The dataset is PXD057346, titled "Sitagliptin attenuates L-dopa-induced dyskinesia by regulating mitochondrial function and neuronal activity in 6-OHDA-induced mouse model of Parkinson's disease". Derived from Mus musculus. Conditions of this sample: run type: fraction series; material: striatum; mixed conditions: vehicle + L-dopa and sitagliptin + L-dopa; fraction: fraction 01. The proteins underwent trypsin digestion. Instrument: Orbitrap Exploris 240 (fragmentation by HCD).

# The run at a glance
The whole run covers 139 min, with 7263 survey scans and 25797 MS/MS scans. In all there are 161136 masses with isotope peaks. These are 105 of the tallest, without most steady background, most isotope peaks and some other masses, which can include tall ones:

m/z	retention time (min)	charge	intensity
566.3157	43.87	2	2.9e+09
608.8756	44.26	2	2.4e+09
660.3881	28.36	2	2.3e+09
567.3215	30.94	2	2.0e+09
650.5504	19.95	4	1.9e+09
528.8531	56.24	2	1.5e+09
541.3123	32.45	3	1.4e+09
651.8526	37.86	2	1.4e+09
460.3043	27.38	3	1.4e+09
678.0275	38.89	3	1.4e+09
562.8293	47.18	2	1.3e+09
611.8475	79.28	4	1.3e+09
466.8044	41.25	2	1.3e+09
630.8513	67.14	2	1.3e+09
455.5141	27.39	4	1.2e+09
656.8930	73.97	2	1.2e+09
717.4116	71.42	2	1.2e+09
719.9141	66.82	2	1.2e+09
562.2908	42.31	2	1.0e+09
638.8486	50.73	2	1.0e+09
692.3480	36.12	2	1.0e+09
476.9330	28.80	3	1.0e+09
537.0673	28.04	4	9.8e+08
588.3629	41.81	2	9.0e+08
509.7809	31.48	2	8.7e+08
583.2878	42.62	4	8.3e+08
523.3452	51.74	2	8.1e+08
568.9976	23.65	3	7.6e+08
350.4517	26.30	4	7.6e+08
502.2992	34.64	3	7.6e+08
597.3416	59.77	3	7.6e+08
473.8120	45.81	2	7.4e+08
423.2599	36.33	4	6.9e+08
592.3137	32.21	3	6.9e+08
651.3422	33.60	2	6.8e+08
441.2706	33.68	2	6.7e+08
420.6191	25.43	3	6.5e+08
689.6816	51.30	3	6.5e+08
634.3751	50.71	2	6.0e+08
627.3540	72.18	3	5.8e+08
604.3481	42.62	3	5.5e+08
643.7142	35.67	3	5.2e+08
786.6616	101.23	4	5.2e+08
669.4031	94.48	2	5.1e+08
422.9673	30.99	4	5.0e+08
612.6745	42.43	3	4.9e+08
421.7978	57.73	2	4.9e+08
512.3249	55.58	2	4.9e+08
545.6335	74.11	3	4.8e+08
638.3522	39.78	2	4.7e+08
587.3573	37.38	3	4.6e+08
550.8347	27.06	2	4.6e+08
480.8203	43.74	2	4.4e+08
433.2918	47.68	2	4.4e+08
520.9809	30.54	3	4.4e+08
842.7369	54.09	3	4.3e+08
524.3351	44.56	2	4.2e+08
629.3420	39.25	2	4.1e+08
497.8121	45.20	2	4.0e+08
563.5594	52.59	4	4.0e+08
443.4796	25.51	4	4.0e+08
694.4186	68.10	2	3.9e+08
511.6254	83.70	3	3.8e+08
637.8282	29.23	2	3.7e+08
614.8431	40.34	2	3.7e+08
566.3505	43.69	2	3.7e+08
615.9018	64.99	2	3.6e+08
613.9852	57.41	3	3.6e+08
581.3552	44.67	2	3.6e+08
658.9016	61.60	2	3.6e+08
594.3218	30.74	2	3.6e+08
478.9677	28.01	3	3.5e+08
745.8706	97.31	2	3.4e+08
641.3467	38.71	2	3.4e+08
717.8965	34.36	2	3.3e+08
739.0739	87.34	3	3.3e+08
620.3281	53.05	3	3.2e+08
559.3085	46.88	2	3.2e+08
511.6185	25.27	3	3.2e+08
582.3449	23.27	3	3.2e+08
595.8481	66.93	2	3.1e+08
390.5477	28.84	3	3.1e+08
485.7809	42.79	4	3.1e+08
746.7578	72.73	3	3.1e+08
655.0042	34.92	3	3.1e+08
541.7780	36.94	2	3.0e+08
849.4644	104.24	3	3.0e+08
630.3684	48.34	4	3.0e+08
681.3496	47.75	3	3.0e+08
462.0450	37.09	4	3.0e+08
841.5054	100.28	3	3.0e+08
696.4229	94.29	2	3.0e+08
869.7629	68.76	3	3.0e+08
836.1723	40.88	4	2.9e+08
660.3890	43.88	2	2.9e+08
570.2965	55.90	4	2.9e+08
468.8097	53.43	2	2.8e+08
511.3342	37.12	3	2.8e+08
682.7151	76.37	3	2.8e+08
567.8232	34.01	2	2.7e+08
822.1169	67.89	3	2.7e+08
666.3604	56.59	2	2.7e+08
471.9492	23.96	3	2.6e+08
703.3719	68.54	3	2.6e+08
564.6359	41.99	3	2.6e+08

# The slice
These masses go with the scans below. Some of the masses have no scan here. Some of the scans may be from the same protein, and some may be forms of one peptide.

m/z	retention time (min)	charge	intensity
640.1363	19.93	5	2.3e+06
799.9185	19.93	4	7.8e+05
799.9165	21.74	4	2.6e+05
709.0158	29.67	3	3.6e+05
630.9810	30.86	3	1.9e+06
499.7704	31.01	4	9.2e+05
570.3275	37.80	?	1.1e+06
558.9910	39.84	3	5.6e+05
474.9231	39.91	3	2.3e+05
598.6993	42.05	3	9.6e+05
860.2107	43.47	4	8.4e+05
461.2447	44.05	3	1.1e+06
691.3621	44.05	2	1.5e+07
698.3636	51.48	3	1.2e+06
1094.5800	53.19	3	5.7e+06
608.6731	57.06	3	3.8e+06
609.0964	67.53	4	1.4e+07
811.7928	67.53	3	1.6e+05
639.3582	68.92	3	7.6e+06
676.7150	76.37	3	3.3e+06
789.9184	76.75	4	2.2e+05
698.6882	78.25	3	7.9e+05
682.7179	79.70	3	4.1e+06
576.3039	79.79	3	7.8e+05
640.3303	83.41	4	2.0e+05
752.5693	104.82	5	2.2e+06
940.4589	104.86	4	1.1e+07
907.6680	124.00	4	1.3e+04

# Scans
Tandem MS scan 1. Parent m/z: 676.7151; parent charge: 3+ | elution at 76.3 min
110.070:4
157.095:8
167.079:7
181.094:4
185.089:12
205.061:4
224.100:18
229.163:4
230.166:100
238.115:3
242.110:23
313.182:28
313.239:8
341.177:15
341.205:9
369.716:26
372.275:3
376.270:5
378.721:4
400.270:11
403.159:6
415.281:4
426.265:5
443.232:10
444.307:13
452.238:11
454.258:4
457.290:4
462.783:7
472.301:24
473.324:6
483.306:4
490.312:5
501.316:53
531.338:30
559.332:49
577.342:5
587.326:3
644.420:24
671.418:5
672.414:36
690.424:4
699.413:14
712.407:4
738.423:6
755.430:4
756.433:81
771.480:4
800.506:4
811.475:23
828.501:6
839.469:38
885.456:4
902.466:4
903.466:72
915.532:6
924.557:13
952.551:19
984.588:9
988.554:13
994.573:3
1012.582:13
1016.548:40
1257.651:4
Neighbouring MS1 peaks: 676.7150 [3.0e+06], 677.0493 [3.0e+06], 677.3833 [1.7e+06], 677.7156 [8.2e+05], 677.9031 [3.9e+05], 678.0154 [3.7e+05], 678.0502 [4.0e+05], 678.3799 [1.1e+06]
Candidates, best first: no reliable match

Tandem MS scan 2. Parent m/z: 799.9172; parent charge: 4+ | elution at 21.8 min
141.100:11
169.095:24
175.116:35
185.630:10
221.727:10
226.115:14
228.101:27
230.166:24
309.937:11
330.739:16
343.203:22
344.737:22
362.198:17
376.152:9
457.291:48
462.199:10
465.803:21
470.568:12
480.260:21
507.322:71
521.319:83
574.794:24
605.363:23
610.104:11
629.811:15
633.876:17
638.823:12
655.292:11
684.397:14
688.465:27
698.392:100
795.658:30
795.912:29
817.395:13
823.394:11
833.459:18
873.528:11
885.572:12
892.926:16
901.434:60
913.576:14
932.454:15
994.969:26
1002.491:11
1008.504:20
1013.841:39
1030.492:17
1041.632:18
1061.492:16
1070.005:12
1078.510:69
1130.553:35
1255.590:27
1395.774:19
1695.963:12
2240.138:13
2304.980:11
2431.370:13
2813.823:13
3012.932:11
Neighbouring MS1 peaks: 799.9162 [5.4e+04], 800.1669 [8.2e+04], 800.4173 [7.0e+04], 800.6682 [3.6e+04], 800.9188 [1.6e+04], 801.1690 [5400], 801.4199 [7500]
Candidates, best first:
  [+229.1629]-TK[+229.1629]PQQPAGEPATQEQPTPESRHPAR: fairly confident
Peak annotations:
141.100: int(PA-CO)
169.095: int(PA)
175.116: y1
226.115: int(PQ)
230.166: whole tag
343.203: y3
344.737: b2^2
362.198: y6^2
457.291: b4^2
480.260: y4
521.319: b5^2
605.363: b7^2
629.811: y11-NH3^2
633.876: b8^2
655.292: int(PATQEQ)
688.465: b2
698.392: b9^2
795.658: precursor-NH3^4
795.912: precursor-NH3^4+i
817.395: y14^2
892.926: y16-NH3^2
901.434: y16^2
913.576: b4
932.454: y8-NH3
1041.632: b5
1070.005: y20-NH3^2
1078.510: y20^2
1130.553: y10-NH3
1395.774: b9

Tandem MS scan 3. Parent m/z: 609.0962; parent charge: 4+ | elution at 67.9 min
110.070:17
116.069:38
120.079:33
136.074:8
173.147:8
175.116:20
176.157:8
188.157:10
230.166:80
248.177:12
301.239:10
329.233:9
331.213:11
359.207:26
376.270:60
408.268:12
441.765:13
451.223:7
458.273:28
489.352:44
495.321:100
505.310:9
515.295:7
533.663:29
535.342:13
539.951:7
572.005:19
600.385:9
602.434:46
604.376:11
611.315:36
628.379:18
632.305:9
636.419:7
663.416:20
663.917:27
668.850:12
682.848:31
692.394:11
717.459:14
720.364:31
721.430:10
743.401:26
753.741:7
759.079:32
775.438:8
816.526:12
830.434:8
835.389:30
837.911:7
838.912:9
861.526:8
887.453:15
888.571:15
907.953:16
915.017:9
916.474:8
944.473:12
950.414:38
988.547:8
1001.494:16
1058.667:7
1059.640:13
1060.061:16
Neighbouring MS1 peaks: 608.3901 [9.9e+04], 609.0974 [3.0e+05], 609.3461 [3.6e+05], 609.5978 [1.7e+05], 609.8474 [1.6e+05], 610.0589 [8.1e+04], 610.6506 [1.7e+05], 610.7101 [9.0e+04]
Candidates, best first:
  [+229.1629]-EVFDN[+0.9840]DGK[+229.1629]PRVDILK[+229.1629]: confident
Peak annotations:
120.079: imm(F)
230.166: whole tag
331.213: a1
359.207: b1
376.270: y1
458.273: b2
489.352: y2
495.321: y9^3
533.663: y10^3
535.342: y7^2
539.951: b10^3
572.005: y11^3
602.434: y3
611.315: b12^3
682.848: b8^2
692.394: y14^3
717.459: y4
720.364: b4
816.526: y5
835.389: b5
907.953: b12-NH3^2
915.017: y12^2
916.474: b12^2
950.414: b6
988.547: y13^2

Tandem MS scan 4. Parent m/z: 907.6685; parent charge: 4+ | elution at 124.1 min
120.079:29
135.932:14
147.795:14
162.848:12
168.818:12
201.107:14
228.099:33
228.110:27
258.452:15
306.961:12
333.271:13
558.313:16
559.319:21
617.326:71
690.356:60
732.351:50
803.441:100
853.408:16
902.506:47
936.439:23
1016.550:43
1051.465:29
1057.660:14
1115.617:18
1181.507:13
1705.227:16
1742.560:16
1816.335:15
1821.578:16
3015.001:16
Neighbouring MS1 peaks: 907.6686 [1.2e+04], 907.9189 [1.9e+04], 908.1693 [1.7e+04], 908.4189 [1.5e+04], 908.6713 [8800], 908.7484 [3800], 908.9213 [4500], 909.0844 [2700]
Candidates, best first:
  [+229.1629]-VTEMLVNVLNIC[+57.0215]SDDELGSEEDGFDGATAAAR: fairly confident
Peak annotations:
120.079: imm(F)
559.319: b3
617.326: y7
690.356: b4
732.351: y8
803.441: b5
902.506: b6
936.439: y10
1016.550: b7
1051.465: y11
1115.617: b8

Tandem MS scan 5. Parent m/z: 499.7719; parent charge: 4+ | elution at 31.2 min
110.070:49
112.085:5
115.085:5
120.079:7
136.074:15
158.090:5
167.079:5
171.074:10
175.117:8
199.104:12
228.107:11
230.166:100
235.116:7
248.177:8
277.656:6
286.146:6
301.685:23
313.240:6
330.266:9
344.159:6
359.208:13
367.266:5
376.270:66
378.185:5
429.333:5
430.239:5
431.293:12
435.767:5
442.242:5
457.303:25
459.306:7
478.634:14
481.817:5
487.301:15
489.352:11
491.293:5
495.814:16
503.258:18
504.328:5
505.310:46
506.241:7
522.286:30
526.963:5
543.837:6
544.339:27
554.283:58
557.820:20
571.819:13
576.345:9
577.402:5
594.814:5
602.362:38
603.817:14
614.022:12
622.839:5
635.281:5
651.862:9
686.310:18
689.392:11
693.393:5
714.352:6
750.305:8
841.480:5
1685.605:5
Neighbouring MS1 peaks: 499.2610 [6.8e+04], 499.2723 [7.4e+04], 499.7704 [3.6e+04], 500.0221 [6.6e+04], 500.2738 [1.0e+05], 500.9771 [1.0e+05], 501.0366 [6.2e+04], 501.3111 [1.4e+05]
Candidates, best first:
  [+229.1629]-EM[+15.9949]EDK[+229.1629]VTSPEK[+229.1629]: confident
Peak annotations:
230.166: whole tag
301.685: y3^2
359.208: b1
376.270: y1
442.242: b2-CH4SO
487.301: y2-H2O
505.310: y2
506.241: b2
554.283: b5^2
594.814: b6-H2O^2
602.362: y3
603.817: b6^2
635.281: b3
686.310: b4-CH4SO
689.392: y4
750.305: b4

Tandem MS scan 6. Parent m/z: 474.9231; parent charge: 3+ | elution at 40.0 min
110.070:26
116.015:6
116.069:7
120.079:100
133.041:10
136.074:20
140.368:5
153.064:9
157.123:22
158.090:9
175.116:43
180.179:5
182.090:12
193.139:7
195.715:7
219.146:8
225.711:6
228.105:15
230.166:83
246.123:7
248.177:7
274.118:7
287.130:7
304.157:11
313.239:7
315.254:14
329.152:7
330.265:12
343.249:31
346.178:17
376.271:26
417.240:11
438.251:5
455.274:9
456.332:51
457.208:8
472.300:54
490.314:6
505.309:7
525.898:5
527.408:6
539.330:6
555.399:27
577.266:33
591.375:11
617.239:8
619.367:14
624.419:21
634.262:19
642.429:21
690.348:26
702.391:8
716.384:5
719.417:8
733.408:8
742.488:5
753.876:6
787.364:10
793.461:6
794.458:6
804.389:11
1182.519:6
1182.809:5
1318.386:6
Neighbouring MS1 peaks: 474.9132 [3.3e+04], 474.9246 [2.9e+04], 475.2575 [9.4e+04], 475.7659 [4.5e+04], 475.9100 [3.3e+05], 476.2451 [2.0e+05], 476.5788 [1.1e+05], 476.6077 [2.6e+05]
Candidates, best first:
  K[+229.1629]NFNIC[+57.0215]LER: fairly confident
  [+229.1629]-KNFNIC[+57.0215]LER: doubtful
The fragments leave the site open.
Peak annotations (best match):
120.079: imm(F)
133.041: imm(C(cam))
158.090: y1-NH3
175.116: y1
230.166: whole tag
287.130: y2-NH3
304.157: y2
330.265: a1
417.240: y3
455.274: b2-NH3
472.300: b2
577.266: y4
591.375: a3
619.367: b3
690.348: y5
716.384: b4-NH3
733.408: b4
787.364: y6-NH3
804.389: y6

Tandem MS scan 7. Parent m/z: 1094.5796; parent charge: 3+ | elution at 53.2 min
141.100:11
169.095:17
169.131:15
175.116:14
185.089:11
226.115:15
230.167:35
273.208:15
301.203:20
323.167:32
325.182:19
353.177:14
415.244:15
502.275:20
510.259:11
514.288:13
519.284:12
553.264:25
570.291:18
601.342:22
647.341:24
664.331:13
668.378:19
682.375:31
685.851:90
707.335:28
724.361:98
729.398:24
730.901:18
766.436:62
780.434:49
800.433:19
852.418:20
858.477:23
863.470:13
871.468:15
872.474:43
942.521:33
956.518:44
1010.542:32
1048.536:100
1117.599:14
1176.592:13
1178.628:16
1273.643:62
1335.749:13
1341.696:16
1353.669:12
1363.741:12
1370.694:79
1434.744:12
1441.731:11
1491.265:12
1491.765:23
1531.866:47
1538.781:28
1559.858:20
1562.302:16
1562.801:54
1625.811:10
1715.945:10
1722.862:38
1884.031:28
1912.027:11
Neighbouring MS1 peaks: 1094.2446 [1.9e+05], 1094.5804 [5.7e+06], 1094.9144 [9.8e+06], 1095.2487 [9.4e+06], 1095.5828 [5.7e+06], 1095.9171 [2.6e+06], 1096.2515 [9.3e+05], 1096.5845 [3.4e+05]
Candidates, best first:
  [+229.1629]-ANSVQAARPAPAPVPSPAPPQPVQPGPPGGSR: confident
Peak annotations:
141.100: int(PA-CO)
169.095: int(PA)
175.116: y1
185.089: int(PS)
226.115: int(PQ)
230.167: whole tag
273.208: a1
301.203: b1
323.167: int(PPQ)
325.182: int(QPV)
353.177: int(PSPA)
415.244: b2
502.275: b3
514.288: b8^2
519.284: int(PPQPV)
553.264: y6-NH3
570.291: y6
601.342: b4
647.341: int(PPQPVQ)
682.375: b12^2
685.851: y14^2
707.335: y8-NH3
724.361: y8
729.398: b5
730.901: b13^2
780.434: b14^2
800.433: b6
852.418: y9
863.470: b16-H2O^2
871.468: b7
872.474: b16^2
956.518: b18^2
1010.542: b8-NH3
1048.536: y11
1117.599: b21^2
1176.592: y12
1178.628: b10-NH3
1273.643: y13
1335.749: a12
1353.669: y14-NH3
1363.741: b12
1370.694: y14
1441.731: y15
1491.265: y31^2
1491.765: y31^2+i
1531.866: a14
1538.781: y16
1559.858: b14
1625.811: y17
1722.862: y18
1884.031: a18
1912.027: b18

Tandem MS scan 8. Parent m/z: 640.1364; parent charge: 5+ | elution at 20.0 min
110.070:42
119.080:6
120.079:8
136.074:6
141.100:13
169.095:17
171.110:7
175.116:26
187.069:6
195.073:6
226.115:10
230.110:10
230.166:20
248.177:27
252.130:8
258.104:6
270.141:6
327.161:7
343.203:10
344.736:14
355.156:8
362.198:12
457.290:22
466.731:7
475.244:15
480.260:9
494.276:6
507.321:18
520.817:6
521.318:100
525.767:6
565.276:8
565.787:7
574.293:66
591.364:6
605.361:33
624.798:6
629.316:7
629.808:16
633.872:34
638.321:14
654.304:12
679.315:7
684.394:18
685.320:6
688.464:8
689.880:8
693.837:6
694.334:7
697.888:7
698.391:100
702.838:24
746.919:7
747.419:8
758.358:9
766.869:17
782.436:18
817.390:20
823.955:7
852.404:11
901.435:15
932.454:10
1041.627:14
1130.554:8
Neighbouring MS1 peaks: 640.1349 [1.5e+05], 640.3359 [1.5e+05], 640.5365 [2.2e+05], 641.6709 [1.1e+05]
The same neutral mass as scan 2, at another charge, but 2 min earlier. The peaks in common include that scan's b8^2, b9^2, y1, y3, y4, y6^2, y14^2 and y16^2.
Candidates, best first:
  [+229.1629]-TK[+229.1629]PQQPAGEPATQEQPTPESRHPAR: confident
Peak annotations:
110.070: imm(H)
141.100: int(PA-CO)
169.095: int(PA)
175.116: y1
187.069: int(GE)
226.115: int(PQ)
230.110: int(TQ)
230.166: whole tag
252.130: int(PAT-H2O)
258.104: int(QE)
270.141: int(PAT)
327.161: int(QPT)
343.203: y3
344.736: b2^2
355.156: int(EQP)
362.198: y6^2
457.290: b4^2
466.731: y8-NH3^2
475.244: y8^2
480.260: y4
521.318: b5^2
525.767: y9^2
574.293: y10^2
605.361: b7^2
629.316: y11-H2O^2
629.808: y11-NH3^2
633.872: b8^2
638.321: y11^2
688.464: b2
689.880: b9-NH3^2
693.837: y12-H2O^2
694.334: y12-NH3^2
698.391: b9^2
702.838: y12^2
746.919: b10^2
747.419: b10^2+i
758.358: y13-NH3^2
766.869: y13^2
782.436: b11^2
817.390: y14^2
823.955: b12-H2O^2
901.435: y16^2
932.454: y8-NH3
1041.627: b5
1130.554: y10-NH3

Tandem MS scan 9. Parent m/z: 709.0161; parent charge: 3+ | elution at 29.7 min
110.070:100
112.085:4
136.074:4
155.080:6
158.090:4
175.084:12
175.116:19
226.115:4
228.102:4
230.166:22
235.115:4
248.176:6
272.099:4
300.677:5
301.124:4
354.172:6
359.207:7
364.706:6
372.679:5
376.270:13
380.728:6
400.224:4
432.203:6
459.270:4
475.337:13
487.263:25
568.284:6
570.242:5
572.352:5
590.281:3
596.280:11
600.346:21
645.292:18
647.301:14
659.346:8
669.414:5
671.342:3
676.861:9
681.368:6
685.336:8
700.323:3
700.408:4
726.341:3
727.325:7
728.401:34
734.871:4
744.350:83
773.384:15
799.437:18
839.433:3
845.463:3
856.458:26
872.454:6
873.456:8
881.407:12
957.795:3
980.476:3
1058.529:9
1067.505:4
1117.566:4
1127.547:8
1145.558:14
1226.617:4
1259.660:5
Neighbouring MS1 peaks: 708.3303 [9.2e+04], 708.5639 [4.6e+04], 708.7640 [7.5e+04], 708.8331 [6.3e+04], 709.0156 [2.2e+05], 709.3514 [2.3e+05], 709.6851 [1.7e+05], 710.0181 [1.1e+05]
Candidates, best first:
  [+229.1629]-EQLQAGW[+15.9949]SVHPGAQTDR: leaning
Peak annotations:
110.070: imm(H)
112.085: imm(R-NH3)
155.080: int(PG)
158.090: y1-NH3
175.116: y1
226.115: int(PGA)
230.166: whole tag
235.115: int(HP)
354.172: int(PGAQ)
359.207: b1
372.679: y7^2
432.203: y8-H2O^2
459.270: a2
487.263: b2
570.242: int(PGAQTD)
572.352: a3
590.281: y5
600.346: b3
647.301: y6
700.408: a4
726.341: y7-H2O
727.325: y7-NH3
728.401: b4
744.350: y7
799.437: b5
839.433: b6-NH3
856.458: b6
881.407: y8
980.476: y9
1058.529: b7
1067.505: y10
1117.566: a8
1127.547: b8-H2O
1145.558: b8
1226.617: b9-H2O

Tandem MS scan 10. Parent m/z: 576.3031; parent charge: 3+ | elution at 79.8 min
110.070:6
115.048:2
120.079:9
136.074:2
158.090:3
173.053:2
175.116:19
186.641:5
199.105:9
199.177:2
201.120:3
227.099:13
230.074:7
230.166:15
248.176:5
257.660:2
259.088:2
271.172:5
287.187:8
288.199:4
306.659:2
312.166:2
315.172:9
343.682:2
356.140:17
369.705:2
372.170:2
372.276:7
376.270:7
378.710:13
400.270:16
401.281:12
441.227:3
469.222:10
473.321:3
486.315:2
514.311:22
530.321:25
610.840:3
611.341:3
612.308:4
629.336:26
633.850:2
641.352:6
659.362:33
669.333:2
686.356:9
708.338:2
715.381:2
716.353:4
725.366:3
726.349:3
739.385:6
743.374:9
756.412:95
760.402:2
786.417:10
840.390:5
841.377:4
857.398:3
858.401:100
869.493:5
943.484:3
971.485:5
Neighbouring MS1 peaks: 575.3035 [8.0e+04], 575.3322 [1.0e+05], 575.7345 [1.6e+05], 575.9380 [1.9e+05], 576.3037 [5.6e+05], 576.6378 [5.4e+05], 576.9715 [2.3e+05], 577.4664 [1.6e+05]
Candidates, best first:
  [+229.1629]-GINDGGDLPEELLR: confident
Peak annotations:
115.048: int(GG)
158.090: y1-NH3
173.053: int(DG)
175.116: y1
199.105: int(PE-CO)
227.099: int(PE)
230.074: int(ND)
230.166: whole tag
259.088: int(EE)
271.172: y2-NH3
287.187: b1
288.199: y2
356.140: int(PEE)
369.705: y6-H2O^2
372.170: int(EEL)
372.276: a2
378.710: y6^2
400.270: b2
401.281: y3
469.222: int(LPEE)
486.315: a3
514.311: b3
530.321: y4
612.308: b4-NH3
629.336: b4
641.352: y5-H2O
659.362: y5
669.333: b5-NH3
686.356: b5
715.381: a6
725.366: b6-H2O
726.349: b6-NH3
739.385: y6-NH3
743.374: b6
756.412: y6
840.390: b7-H2O
841.377: b7-NH3
858.401: b7
869.493: y7
943.484: a8
971.485: b8

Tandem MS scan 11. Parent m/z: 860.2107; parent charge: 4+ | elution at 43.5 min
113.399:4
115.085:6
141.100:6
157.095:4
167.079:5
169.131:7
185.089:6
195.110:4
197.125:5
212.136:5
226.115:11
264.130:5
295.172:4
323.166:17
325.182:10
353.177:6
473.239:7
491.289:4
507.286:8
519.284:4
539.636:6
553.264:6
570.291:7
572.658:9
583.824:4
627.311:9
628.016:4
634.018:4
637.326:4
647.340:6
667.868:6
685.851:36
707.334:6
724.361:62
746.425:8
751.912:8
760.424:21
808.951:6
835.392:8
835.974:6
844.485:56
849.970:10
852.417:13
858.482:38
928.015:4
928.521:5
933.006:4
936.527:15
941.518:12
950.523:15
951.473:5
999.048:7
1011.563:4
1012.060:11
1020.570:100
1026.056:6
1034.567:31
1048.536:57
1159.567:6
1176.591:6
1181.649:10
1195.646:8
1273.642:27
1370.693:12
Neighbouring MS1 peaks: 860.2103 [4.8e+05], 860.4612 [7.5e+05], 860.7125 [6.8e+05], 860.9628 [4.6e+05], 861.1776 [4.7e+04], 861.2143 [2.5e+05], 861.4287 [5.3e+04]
Relative to scan 7, this peptide measures about 156.10 Da heavier. The peaks in common include scan 7's y6, y8, y9, y11, y12, y13, y14 and y14^2. Shifted by that mass, divided by the ion's charge: scan 7's b12^2 to 760.424 (b13^2 here), b13^2 to 808.951 (b14^2 here), b14^2 to 858.482 (b15^2 here), b16^2 to 950.523 (b17^2 here), b18^2 to 1034.567 (b19^2 here).
Candidates, best first:
  [+229.1629]-RANSVQAARPAPAPVPSPAPPQPVQPGPPGGSR: fairly confident
Peak annotations:
157.095: int(PS-CO)
167.079: int(PS-H2O)
169.131: int(PV-CO)
185.089: int(PS)
195.110: int(PP)
197.125: int(PV)
226.115: int(PQ)
323.166: int(PPQ)
325.182: int(QPV)
353.177: int(PSPA)
473.239: y5
507.286: b13^3
519.284: int(PPQPV)
539.636: b14^3
553.264: y6-NH3
570.291: y6
572.658: b15^3
583.824: b9-NH3^2
627.311: y7
634.018: b17^3
637.326: y13^2
647.340: int(PPQPVQ)
667.868: b11-NH3^2
685.851: y14^2
707.334: y8-NH3
724.361: y8
751.912: b13-NH3^2
760.424: b13^2
808.951: b14^2
835.392: y9-NH3
849.970: b15-NH3^2
852.417: y9
858.482: b15^2
941.518: b17-H2O^2
950.523: b17^2
999.048: b18^2
1026.056: b19-NH3^2
1034.567: b19^2
1048.536: y11
1159.567: y12-NH3
1176.591: y12
1195.646: b22^2
1273.642: y13
1370.693: y14

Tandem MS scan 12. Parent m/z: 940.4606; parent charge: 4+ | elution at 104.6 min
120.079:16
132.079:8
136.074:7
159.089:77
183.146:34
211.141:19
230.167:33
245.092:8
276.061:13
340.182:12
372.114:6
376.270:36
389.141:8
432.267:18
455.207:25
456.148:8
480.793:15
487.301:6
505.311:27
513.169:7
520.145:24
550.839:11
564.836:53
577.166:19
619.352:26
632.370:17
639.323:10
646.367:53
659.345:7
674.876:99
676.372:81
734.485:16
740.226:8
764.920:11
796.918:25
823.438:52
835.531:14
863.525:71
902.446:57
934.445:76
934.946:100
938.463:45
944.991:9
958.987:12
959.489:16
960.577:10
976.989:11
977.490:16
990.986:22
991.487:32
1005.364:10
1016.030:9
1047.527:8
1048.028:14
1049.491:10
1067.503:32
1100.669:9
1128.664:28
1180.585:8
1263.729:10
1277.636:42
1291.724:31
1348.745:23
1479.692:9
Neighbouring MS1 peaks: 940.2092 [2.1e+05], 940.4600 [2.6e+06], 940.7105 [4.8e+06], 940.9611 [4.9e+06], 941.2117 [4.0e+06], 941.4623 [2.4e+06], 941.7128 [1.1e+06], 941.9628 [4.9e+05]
Candidates, best first:
  [+229.1629]-FK[+229.1629]EPPAYGPM[+15.9949]C[+57.0215]DILWSDPLEDFGNEK[+229.1629]: confident
Peak annotations:
120.079: imm(F)
136.074: imm(Y)
159.089: imm(W)
183.146: int(PL-CO)
211.141: int(PL)
230.167: whole tag
245.092: int(PM[+15.9949])
276.061: int(C[+57.0215]D)
340.182: int(PLE)
376.270: y1
389.141: int(C[+57.0215]DI)
432.267: b3^2
455.207: int(DPLE)
480.793: b4^2
487.301: y2-H2O
505.311: y2
520.145: int(PM[+15.9949]C[+57.0215]D)
564.836: b6^2
619.352: y3
639.323: y9^2
646.367: b7^2
659.345: y4-NH3
674.876: b8^2
676.372: y4
734.485: b2
796.918: b10^2
823.438: y5
835.531: a3
863.525: b3
934.445: b12^2
934.946: b12^2+i
938.463: y6
960.577: b4
990.986: b13^2
991.487: b13^2+i
1047.527: b14^2
1048.028: b14^2+i
1049.491: y7-H2O
1067.503: y7
1100.669: a6
1128.664: b6
1180.585: y8
1263.729: a7
1277.636: y9
1291.724: b7
1348.745: b8
1479.692: y11

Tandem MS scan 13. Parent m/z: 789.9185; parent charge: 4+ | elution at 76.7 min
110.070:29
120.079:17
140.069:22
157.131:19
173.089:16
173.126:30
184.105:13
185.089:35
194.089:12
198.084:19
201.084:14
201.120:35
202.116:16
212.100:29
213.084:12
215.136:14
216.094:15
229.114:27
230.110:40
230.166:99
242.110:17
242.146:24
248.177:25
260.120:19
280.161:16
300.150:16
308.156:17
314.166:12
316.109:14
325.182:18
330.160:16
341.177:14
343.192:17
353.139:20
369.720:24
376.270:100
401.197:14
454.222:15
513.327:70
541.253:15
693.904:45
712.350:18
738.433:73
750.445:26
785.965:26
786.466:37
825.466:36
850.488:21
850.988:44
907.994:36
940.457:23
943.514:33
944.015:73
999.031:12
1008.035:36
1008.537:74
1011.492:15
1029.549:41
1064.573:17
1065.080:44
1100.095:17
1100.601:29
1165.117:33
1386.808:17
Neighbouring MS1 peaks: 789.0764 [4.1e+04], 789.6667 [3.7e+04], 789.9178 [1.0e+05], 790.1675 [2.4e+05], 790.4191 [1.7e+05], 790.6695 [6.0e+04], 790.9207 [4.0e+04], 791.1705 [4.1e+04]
Candidates, best first:
  QTLQSATVEAIEADEAIK[+229.1629]GFSPQHK[+229.1629]: confident
Peak annotations:
110.070: imm(H)
120.079: imm(F)
173.089: int(AT)
173.126: int(TV-CO)
185.089: int(SP)
198.084: int(QS-H2O)
201.084: int(EA)
201.120: int(TV)
202.116: a2
212.100: b2-H2O
213.084: b2-NH3
215.136: int(TL)
216.094: int(QS)
229.114: int(VE)
230.110: b2
230.166: whole tag
242.110: int(SAT-H2O)
242.146: int(LQ)
260.120: int(SAT)
300.150: int(VEA)
314.166: int(EAI)
316.109: int(EAD)
325.182: b3-H2O
330.160: int(TVE)
343.192: b3
369.720: y4^2
376.270: y1
401.197: int(ATVE)
454.222: b4-NH3
513.327: y2
541.253: b5-NH3
693.904: y8^2
712.350: b7-H2O
738.433: y4
750.445: y9^2
785.965: y10^2
786.466: y10^2+i
825.466: y5
850.488: y11^2
850.988: y11^2+i
907.994: y12^2
940.457: b9-H2O
943.514: y13^2
944.015: y13^2+i
999.031: y14-H2O^2
1008.035: y14^2
1008.537: y14^2+i
1011.492: b10-H2O
1029.549: y7
1100.095: y16^2
1100.601: y16^2+i
1386.808: y8

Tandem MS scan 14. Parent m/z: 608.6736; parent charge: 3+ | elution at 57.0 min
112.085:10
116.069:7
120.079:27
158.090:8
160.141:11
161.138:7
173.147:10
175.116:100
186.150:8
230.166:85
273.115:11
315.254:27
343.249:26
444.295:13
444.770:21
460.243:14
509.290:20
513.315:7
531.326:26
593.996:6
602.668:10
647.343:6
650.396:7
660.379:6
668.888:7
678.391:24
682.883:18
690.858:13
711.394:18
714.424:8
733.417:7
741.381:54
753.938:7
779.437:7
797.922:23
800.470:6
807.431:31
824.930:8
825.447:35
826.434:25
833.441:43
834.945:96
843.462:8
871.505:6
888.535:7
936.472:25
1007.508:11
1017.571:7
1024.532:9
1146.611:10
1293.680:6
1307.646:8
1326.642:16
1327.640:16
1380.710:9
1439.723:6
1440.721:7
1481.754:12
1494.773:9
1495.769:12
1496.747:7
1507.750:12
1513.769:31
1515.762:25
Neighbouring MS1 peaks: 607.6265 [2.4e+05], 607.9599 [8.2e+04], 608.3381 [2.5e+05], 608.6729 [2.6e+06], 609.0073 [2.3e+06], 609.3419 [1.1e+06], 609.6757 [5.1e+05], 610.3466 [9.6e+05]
Candidates, best first:
  [+229.1629]-ITSFEEAK[+229.1629]GLDR: confident
Peak annotations:
112.085: imm(R-NH3)
120.079: imm(F)
158.090: y1-NH3
175.116: y1
230.166: whole tag
273.115: y2-NH3
315.254: a1
343.249: b1
444.295: b2
444.770: y6^2
460.243: y4
509.290: y7^2
513.315: b3-H2O
531.326: b3
602.668: precursor-H2O^3
647.343: y9^2
650.396: a4
660.379: b4-H2O
678.391: b4
682.883: b8^2
690.858: y10^2
711.394: b9^2
741.381: y11^2
779.437: a5
800.470: y5-NH3
807.431: b5
825.447: b11^2
871.505: y6-NH3
888.535: y6
936.472: b6
1007.508: b7
1017.571: y7
1146.611: y8
1293.680: y9
1380.710: y10
1481.754: y11

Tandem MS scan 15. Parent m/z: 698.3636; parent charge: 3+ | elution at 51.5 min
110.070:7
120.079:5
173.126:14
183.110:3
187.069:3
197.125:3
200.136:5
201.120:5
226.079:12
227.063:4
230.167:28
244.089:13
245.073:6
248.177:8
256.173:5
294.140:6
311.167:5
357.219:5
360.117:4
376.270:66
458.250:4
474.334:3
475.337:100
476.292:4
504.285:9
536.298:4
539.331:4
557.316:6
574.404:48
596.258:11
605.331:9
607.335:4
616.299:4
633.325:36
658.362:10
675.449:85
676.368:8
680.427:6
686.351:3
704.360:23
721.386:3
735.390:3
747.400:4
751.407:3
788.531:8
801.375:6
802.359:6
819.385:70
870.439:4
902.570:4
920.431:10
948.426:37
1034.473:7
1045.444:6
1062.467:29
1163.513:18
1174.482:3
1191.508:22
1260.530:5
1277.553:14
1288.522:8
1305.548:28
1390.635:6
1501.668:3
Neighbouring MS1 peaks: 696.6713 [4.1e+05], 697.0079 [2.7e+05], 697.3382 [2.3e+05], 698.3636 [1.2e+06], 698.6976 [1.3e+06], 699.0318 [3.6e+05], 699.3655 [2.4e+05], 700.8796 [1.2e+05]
Candidates, best first:
  RVTFEADENENITVVK[+229.1629]: confident
Peak annotations:
120.079: b2-NH3^2
173.126: int(VT-CO)
183.110: int(VT-H2O)
187.069: int(AD)
201.120: int(VT)
226.079: int(EN-H2O)
227.063: int(DE-H2O)
230.167: whole tag
244.089: int(EN)
245.073: int(DE)
256.173: b2
357.219: b3
376.270: y1
475.337: y2
476.292: a4
504.285: b4
574.404: y3
596.258: b10^2
605.331: a5
616.299: b5-NH3
633.325: b5
675.449: y4
676.368: a6
686.351: b6-H2O
704.360: b6
788.531: y5
801.375: b7-H2O
802.359: b7-NH3
819.385: b7
902.570: y6
920.431: a8
948.426: b8
1034.473: a9
1045.444: b9-NH3
1062.467: b9
1163.513: a10
1174.482: b10-NH3
1191.508: b10
1277.553: a11
1288.522: b11-NH3
1305.548: b11
1501.668: b13-H2O

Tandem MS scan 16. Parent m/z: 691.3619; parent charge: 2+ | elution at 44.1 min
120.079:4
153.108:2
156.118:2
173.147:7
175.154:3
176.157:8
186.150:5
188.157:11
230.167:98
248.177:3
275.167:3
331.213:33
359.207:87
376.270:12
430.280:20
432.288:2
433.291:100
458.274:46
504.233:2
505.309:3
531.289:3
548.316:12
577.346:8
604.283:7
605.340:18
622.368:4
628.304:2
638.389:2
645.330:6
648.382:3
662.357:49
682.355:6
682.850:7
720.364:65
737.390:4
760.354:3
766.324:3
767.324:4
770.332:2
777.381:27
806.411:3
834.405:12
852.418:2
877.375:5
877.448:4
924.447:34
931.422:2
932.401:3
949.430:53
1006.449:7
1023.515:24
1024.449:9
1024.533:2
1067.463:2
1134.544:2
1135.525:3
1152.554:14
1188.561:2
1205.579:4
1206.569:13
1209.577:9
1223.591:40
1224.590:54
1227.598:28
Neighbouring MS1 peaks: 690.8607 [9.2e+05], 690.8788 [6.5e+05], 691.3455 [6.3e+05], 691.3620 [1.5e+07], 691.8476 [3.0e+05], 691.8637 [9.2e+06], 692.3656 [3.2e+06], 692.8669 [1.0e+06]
Relative to scan 3, this peptide measures about 1051.65 Da lighter. Recurring here: scan 3's b1, b2, b4 and y1.
Candidates, best first:
  [+229.1629]-EVFDNDGK[+229.1629]: confident
Peak annotations:
120.079: imm(F)
230.167: whole tag
331.213: a1
359.207: b1
376.270: y1
430.280: a2
433.291: y2
458.274: b2
531.289: y3-NH3
548.316: y3
577.346: a3
605.340: b3
645.330: y4-NH3
662.357: y4
682.355: precursor-H2O^2
682.850: precursor-NH3^2
720.364: b4
760.354: y5-NH3
777.381: y5
806.411: a5
834.405: b5
924.447: y6
931.422: b6-H2O
932.401: b6-NH3
949.430: b6
1006.449: b7
1023.515: y7

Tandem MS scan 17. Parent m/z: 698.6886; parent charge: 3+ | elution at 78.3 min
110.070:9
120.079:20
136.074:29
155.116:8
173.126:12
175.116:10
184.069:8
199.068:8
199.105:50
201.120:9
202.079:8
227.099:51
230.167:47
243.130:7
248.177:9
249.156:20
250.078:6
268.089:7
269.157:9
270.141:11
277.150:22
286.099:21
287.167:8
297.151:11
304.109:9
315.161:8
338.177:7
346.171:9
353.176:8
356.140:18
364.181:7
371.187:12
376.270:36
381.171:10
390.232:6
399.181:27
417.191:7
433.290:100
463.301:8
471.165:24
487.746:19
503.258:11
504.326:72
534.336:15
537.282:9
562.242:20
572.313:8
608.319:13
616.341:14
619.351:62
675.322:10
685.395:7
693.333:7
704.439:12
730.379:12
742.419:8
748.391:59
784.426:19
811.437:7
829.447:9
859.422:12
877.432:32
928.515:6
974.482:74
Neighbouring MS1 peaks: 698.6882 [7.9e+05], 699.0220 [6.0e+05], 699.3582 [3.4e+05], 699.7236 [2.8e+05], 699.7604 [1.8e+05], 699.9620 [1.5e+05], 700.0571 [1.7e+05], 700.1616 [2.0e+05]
Candidates, best first:
  ESSIYLIGGSIPEEDAGK[+229.1629]: confident
Peak annotations:
136.074: imm(Y)
173.126: int(SI-CO)
184.069: int(GGS-H2O)
199.068: b2-H2O
199.105: int(PE-CO)
201.120: int(SI)
202.079: int(GGS)
227.099: int(PE)
230.167: whole tag
249.156: int(IY-CO)
277.150: int(IY)
286.099: b3-H2O
304.109: b3
315.161: int(IGGS)
346.171: int(SIY-H2O)
356.140: int(PEE)
364.181: int(SIY)
376.270: y1
390.232: int(IYL)
399.181: b4-H2O
417.191: b4
433.290: y2
471.165: int(PEED)
487.746: y7^2
504.326: y3
562.242: b5-H2O
619.351: y4
675.322: b6-H2O
693.333: b6
730.379: y5-H2O
748.391: y5
859.422: y6-H2O
877.432: y6
974.482: y7

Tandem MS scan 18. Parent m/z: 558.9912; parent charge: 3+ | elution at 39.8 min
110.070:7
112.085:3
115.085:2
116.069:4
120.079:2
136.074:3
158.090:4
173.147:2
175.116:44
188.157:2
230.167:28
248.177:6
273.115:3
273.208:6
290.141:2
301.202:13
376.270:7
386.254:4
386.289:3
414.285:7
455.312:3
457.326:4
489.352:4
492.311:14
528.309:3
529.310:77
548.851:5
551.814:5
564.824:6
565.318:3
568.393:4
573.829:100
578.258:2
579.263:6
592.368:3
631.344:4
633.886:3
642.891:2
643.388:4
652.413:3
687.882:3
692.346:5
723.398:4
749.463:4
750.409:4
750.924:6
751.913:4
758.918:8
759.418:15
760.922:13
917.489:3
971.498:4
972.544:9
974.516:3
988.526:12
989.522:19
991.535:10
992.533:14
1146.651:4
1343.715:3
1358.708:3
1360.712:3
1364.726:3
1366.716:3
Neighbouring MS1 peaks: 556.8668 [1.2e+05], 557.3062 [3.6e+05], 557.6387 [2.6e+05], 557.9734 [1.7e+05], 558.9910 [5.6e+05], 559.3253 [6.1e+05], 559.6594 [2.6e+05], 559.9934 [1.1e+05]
Candidates, best first:
  [+229.1629]-AIDPK[+229.1629]LSTTDR: confident
Peak annotations:
112.085: imm(R-NH3)
158.090: y1-NH3
175.116: y1
230.167: whole tag
273.115: y2-NH3
273.208: a1
290.141: y2
301.202: b1
386.289: a2
414.285: b2
455.312: int(PK[+229.1629])
492.311: b5^2
529.310: b3
548.851: b6^2
564.824: y8-H2O^2
565.318: y8-NH3^2
568.393: int(PK[+229.1629]L)
573.829: y8^2
579.263: y5
592.368: b7^2
631.344: y9^2
633.886: b8-H2O^2
642.891: b8^2
687.882: y10^2
692.346: y6
750.924: b10^2
1146.651: y8

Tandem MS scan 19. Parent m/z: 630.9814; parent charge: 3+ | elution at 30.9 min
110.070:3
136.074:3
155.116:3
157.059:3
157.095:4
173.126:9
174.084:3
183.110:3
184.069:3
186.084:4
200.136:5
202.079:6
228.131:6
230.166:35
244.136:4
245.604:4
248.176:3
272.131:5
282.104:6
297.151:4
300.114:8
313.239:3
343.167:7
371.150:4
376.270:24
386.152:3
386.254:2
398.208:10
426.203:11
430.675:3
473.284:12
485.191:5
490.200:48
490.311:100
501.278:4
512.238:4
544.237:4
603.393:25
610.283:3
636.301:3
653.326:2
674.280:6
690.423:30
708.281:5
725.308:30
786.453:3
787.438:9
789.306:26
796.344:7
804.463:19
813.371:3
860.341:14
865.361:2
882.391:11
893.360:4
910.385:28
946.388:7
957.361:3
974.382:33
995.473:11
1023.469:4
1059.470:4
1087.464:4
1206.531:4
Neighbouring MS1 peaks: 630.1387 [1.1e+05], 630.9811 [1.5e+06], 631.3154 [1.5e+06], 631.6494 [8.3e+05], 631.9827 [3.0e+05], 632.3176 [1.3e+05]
Candidates, best first:
  RDAM[+15.9949]PSDANLNSINK[+229.1629]: confident
Peak annotations:
174.084: int(NS-CO)
184.069: int(NS-H2O)
186.084: int(AN)
200.136: int(NL-CO)
202.079: int(NS)
228.131: int(NL)
230.166: whole tag
244.136: a2
245.604: b4^2
272.131: b2
282.104: int(PSD-H2O)
300.114: int(PSD)
343.167: b3
371.150: int(PSDA)
376.270: y1
386.152: b7-H2O^2
426.203: b4-CH4SO
430.675: b8^2
473.284: y2-NH3
485.191: int(PSDAN)
490.200: b4
490.311: y2
544.237: b10^2
603.393: y3
610.283: b6-CH4SO
674.280: b6
690.423: y4
725.308: b7-CH4SO
786.453: y5-H2O
787.438: y5-NH3
789.306: b7
796.344: b8-CH4SO
804.463: y5
860.341: b8
910.385: b9-CH4SO
946.388: a9
957.361: b9-NH3
974.382: b9
1023.469: b10-CH4SO
1059.470: a10
1087.464: b10

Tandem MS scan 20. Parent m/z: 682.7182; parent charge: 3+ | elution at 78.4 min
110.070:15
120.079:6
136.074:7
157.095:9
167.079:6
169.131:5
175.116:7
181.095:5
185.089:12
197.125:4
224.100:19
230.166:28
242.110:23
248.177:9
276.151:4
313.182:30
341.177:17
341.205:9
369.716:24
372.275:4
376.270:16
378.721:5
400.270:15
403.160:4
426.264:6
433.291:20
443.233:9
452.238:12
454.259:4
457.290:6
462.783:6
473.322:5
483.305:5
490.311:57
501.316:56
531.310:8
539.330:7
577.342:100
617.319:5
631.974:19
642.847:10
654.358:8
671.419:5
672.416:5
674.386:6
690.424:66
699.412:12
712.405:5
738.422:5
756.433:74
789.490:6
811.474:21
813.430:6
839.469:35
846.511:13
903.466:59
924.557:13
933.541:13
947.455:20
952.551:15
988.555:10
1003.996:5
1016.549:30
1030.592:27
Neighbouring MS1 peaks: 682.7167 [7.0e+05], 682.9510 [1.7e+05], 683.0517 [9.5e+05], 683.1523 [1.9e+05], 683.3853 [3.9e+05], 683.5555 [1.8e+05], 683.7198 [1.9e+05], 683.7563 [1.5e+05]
Candidates, best first:
  [+229.1629]-GLTPTGM[+15.9949]LPSGVLSGGK[+229.1629]: confident
Peak annotations:
157.095: int(GV)
167.079: int(PS-H2O)
185.089: int(PS)
224.100: int(PSG-H2O)
230.166: whole tag
242.110: int(PSG)
341.177: int(PSGV)
372.275: a2
376.270: y1
400.270: b2
403.160: int(PTGM[+15.9949])
433.291: y2
454.259: int(PSGVL)
473.322: a3
483.305: b3-H2O
490.311: y3
501.316: b3
577.342: y4
671.419: a5
672.416: y5-H2O
690.424: y5
699.412: b5
738.422: b6-H2O
756.433: b6
789.490: y6
839.469: b7-CH4SO
846.511: y7
903.466: b7
933.541: y8
952.551: b8-CH4SO
988.555: a8
1016.549: b8
1030.592: y9

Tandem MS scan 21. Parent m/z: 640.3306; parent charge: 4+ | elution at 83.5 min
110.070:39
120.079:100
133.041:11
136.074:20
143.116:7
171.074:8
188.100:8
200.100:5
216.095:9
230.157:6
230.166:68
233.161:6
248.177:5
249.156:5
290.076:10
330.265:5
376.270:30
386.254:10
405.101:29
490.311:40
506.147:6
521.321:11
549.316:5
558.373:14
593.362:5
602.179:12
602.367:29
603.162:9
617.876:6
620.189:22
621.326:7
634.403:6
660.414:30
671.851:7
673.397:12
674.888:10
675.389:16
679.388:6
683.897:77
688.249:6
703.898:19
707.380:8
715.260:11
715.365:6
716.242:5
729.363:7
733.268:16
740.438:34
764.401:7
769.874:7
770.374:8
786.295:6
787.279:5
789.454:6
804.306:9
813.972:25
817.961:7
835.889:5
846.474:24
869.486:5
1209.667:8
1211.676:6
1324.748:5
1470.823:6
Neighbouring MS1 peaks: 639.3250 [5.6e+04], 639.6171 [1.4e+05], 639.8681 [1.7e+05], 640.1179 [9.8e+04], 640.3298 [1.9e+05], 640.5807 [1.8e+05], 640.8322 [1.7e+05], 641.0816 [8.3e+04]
Candidates, best first:
  NTC[+57.0215]EDIAQFLYK[+229.1629]GEGLNK[+229.1629]: confident
Peak annotations:
120.079: imm(F)
133.041: imm(C(cam))
136.074: imm(Y)
188.100: a2
200.100: int(AQ)
216.095: b2
230.166: whole tag
290.076: int(C[+57.0215]E)
376.270: y1
405.101: int(C[+57.0215]ED)
490.311: y2
506.147: int(TC[+57.0215]ED)
521.321: int(YK[+229.1629])
593.362: y7-H2O^2
602.179: b5-H2O
602.367: y7^2
603.162: b5-NH3
620.189: b5
634.403: int(LYK[+229.1629])
660.414: y4
674.888: y8-H2O^2
675.389: y8-NH3^2
683.897: y8^2
707.380: int(YK[+229.1629]GE)
715.260: b6-H2O
716.242: b6-NH3
733.268: b6
740.438: y9^2
786.295: b7-H2O
787.279: b7-NH3
789.454: y5
804.306: b7
813.972: y10^2
846.474: y6
869.486: y11-NH3^2

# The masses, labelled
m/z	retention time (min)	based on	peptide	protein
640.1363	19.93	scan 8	[+229.1629]-TK[+229.1629]PQQPAGEPATQEQPTPESRHPAR	Rph3a
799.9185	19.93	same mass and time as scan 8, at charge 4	[+229.1629]-TK[+229.1629]PQQPAGEPATQEQPTPESRHPAR	Rph3a
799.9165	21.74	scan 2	[+229.1629]-TK[+229.1629]PQQPAGEPATQEQPTPESRHPAR	Rph3a
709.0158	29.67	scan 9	[+229.1629]-EQLQAGW[+15.9949]SVHPGAQTDR (uncertain)	Rph3a, if the peptide is right
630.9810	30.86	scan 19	RDAM[+15.9949]PSDANLNSINK[+229.1629]	Ppp3ca
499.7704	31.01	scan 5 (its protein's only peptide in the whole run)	[+229.1629]-EM[+15.9949]EDK[+229.1629]VTSPEK[+229.1629]	Arpp19 (rests on one peptide)
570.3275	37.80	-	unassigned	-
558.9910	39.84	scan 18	[+229.1629]-AIDPK[+229.1629]LSTTDR	Ppp3ca
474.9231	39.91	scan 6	K[+229.1629]NFNIC[+57.0215]LER (site uncertain)	Rph3a
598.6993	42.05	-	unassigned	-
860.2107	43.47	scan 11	[+229.1629]-RANSVQAARPAPAPVPSPAPPQPVQPGPPGGSR	Rph3a
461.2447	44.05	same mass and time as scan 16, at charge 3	[+229.1629]-EVFDNDGK[+229.1629]	Ppp3ca
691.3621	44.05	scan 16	[+229.1629]-EVFDNDGK[+229.1629]	Ppp3ca
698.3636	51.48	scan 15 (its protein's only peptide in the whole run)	RVTFEADENENITVVK[+229.1629]	Chchd3 (rests on one peptide)
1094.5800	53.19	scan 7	[+229.1629]-ANSVQAARPAPAPVPSPAPPQPVQPGPPGGSR	Rph3a
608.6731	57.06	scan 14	[+229.1629]-ITSFEEAK[+229.1629]GLDR	Ppp3ca
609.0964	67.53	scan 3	[+229.1629]-EVFDN[+0.9840]DGK[+229.1629]PRVDILK[+229.1629]	Ppp3ca
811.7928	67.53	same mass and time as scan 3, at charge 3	[+229.1629]-EVFDN[+0.9840]DGK[+229.1629]PRVDILK[+229.1629]	Ppp3ca
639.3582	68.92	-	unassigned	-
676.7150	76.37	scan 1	unassigned	-
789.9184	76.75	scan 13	QTLQSATVEAIEADEAIK[+229.1629]GFSPQHK[+229.1629]	Ppp3ca
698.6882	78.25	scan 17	ESSIYLIGGSIPEEDAGK[+229.1629]	Nit2
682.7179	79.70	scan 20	[+229.1629]-GLTPTGM[+15.9949]LPSGVLSGGK[+229.1629]	Ppp3ca
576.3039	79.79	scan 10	[+229.1629]-GINDGGDLPEELLR	Cyth1
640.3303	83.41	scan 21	NTC[+57.0215]EDIAQFLYK[+229.1629]GEGLNK[+229.1629]	Cyth1
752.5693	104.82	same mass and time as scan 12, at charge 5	[+229.1629]-FK[+229.1629]EPPAYGPM[+15.9949]C[+57.0215]DILWSDPLEDFGNEK[+229.1629]	Ppp3ca
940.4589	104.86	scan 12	[+229.1629]-FK[+229.1629]EPPAYGPM[+15.9949]C[+57.0215]DILWSDPLEDFGNEK[+229.1629]	Ppp3ca
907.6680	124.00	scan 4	[+229.1629]-VTEMLVNVLNIC[+57.0215]SDDELGSEEDGFDGATAAAR	Ppp3ca

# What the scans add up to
- Scans 2, 6, 7, 8 and 11: 4 peptides of Rabphilin-3A (Rph3a, P47708). These scans cover residues 172-196, 268-300 and 497-505 of its 681 residues. Scan 9 may belong here too.
- Scans 3, 4, 12, 13, 14, 16, 18, 19 and 20: 9 peptides of Protein phosphatase 3 catalytic subunit alpha (Ppp3ca, P63328). These scans cover residues 6-16, 33-47, 218-243, 361-392, 425-478 and 487-501 of its 521 residues.
- Scans 10 and 21: 2 peptides of Cytohesin-1 (Cyth1, Q9QX11). These scans cover residues 92-109 and 220-233 of its 398 residues.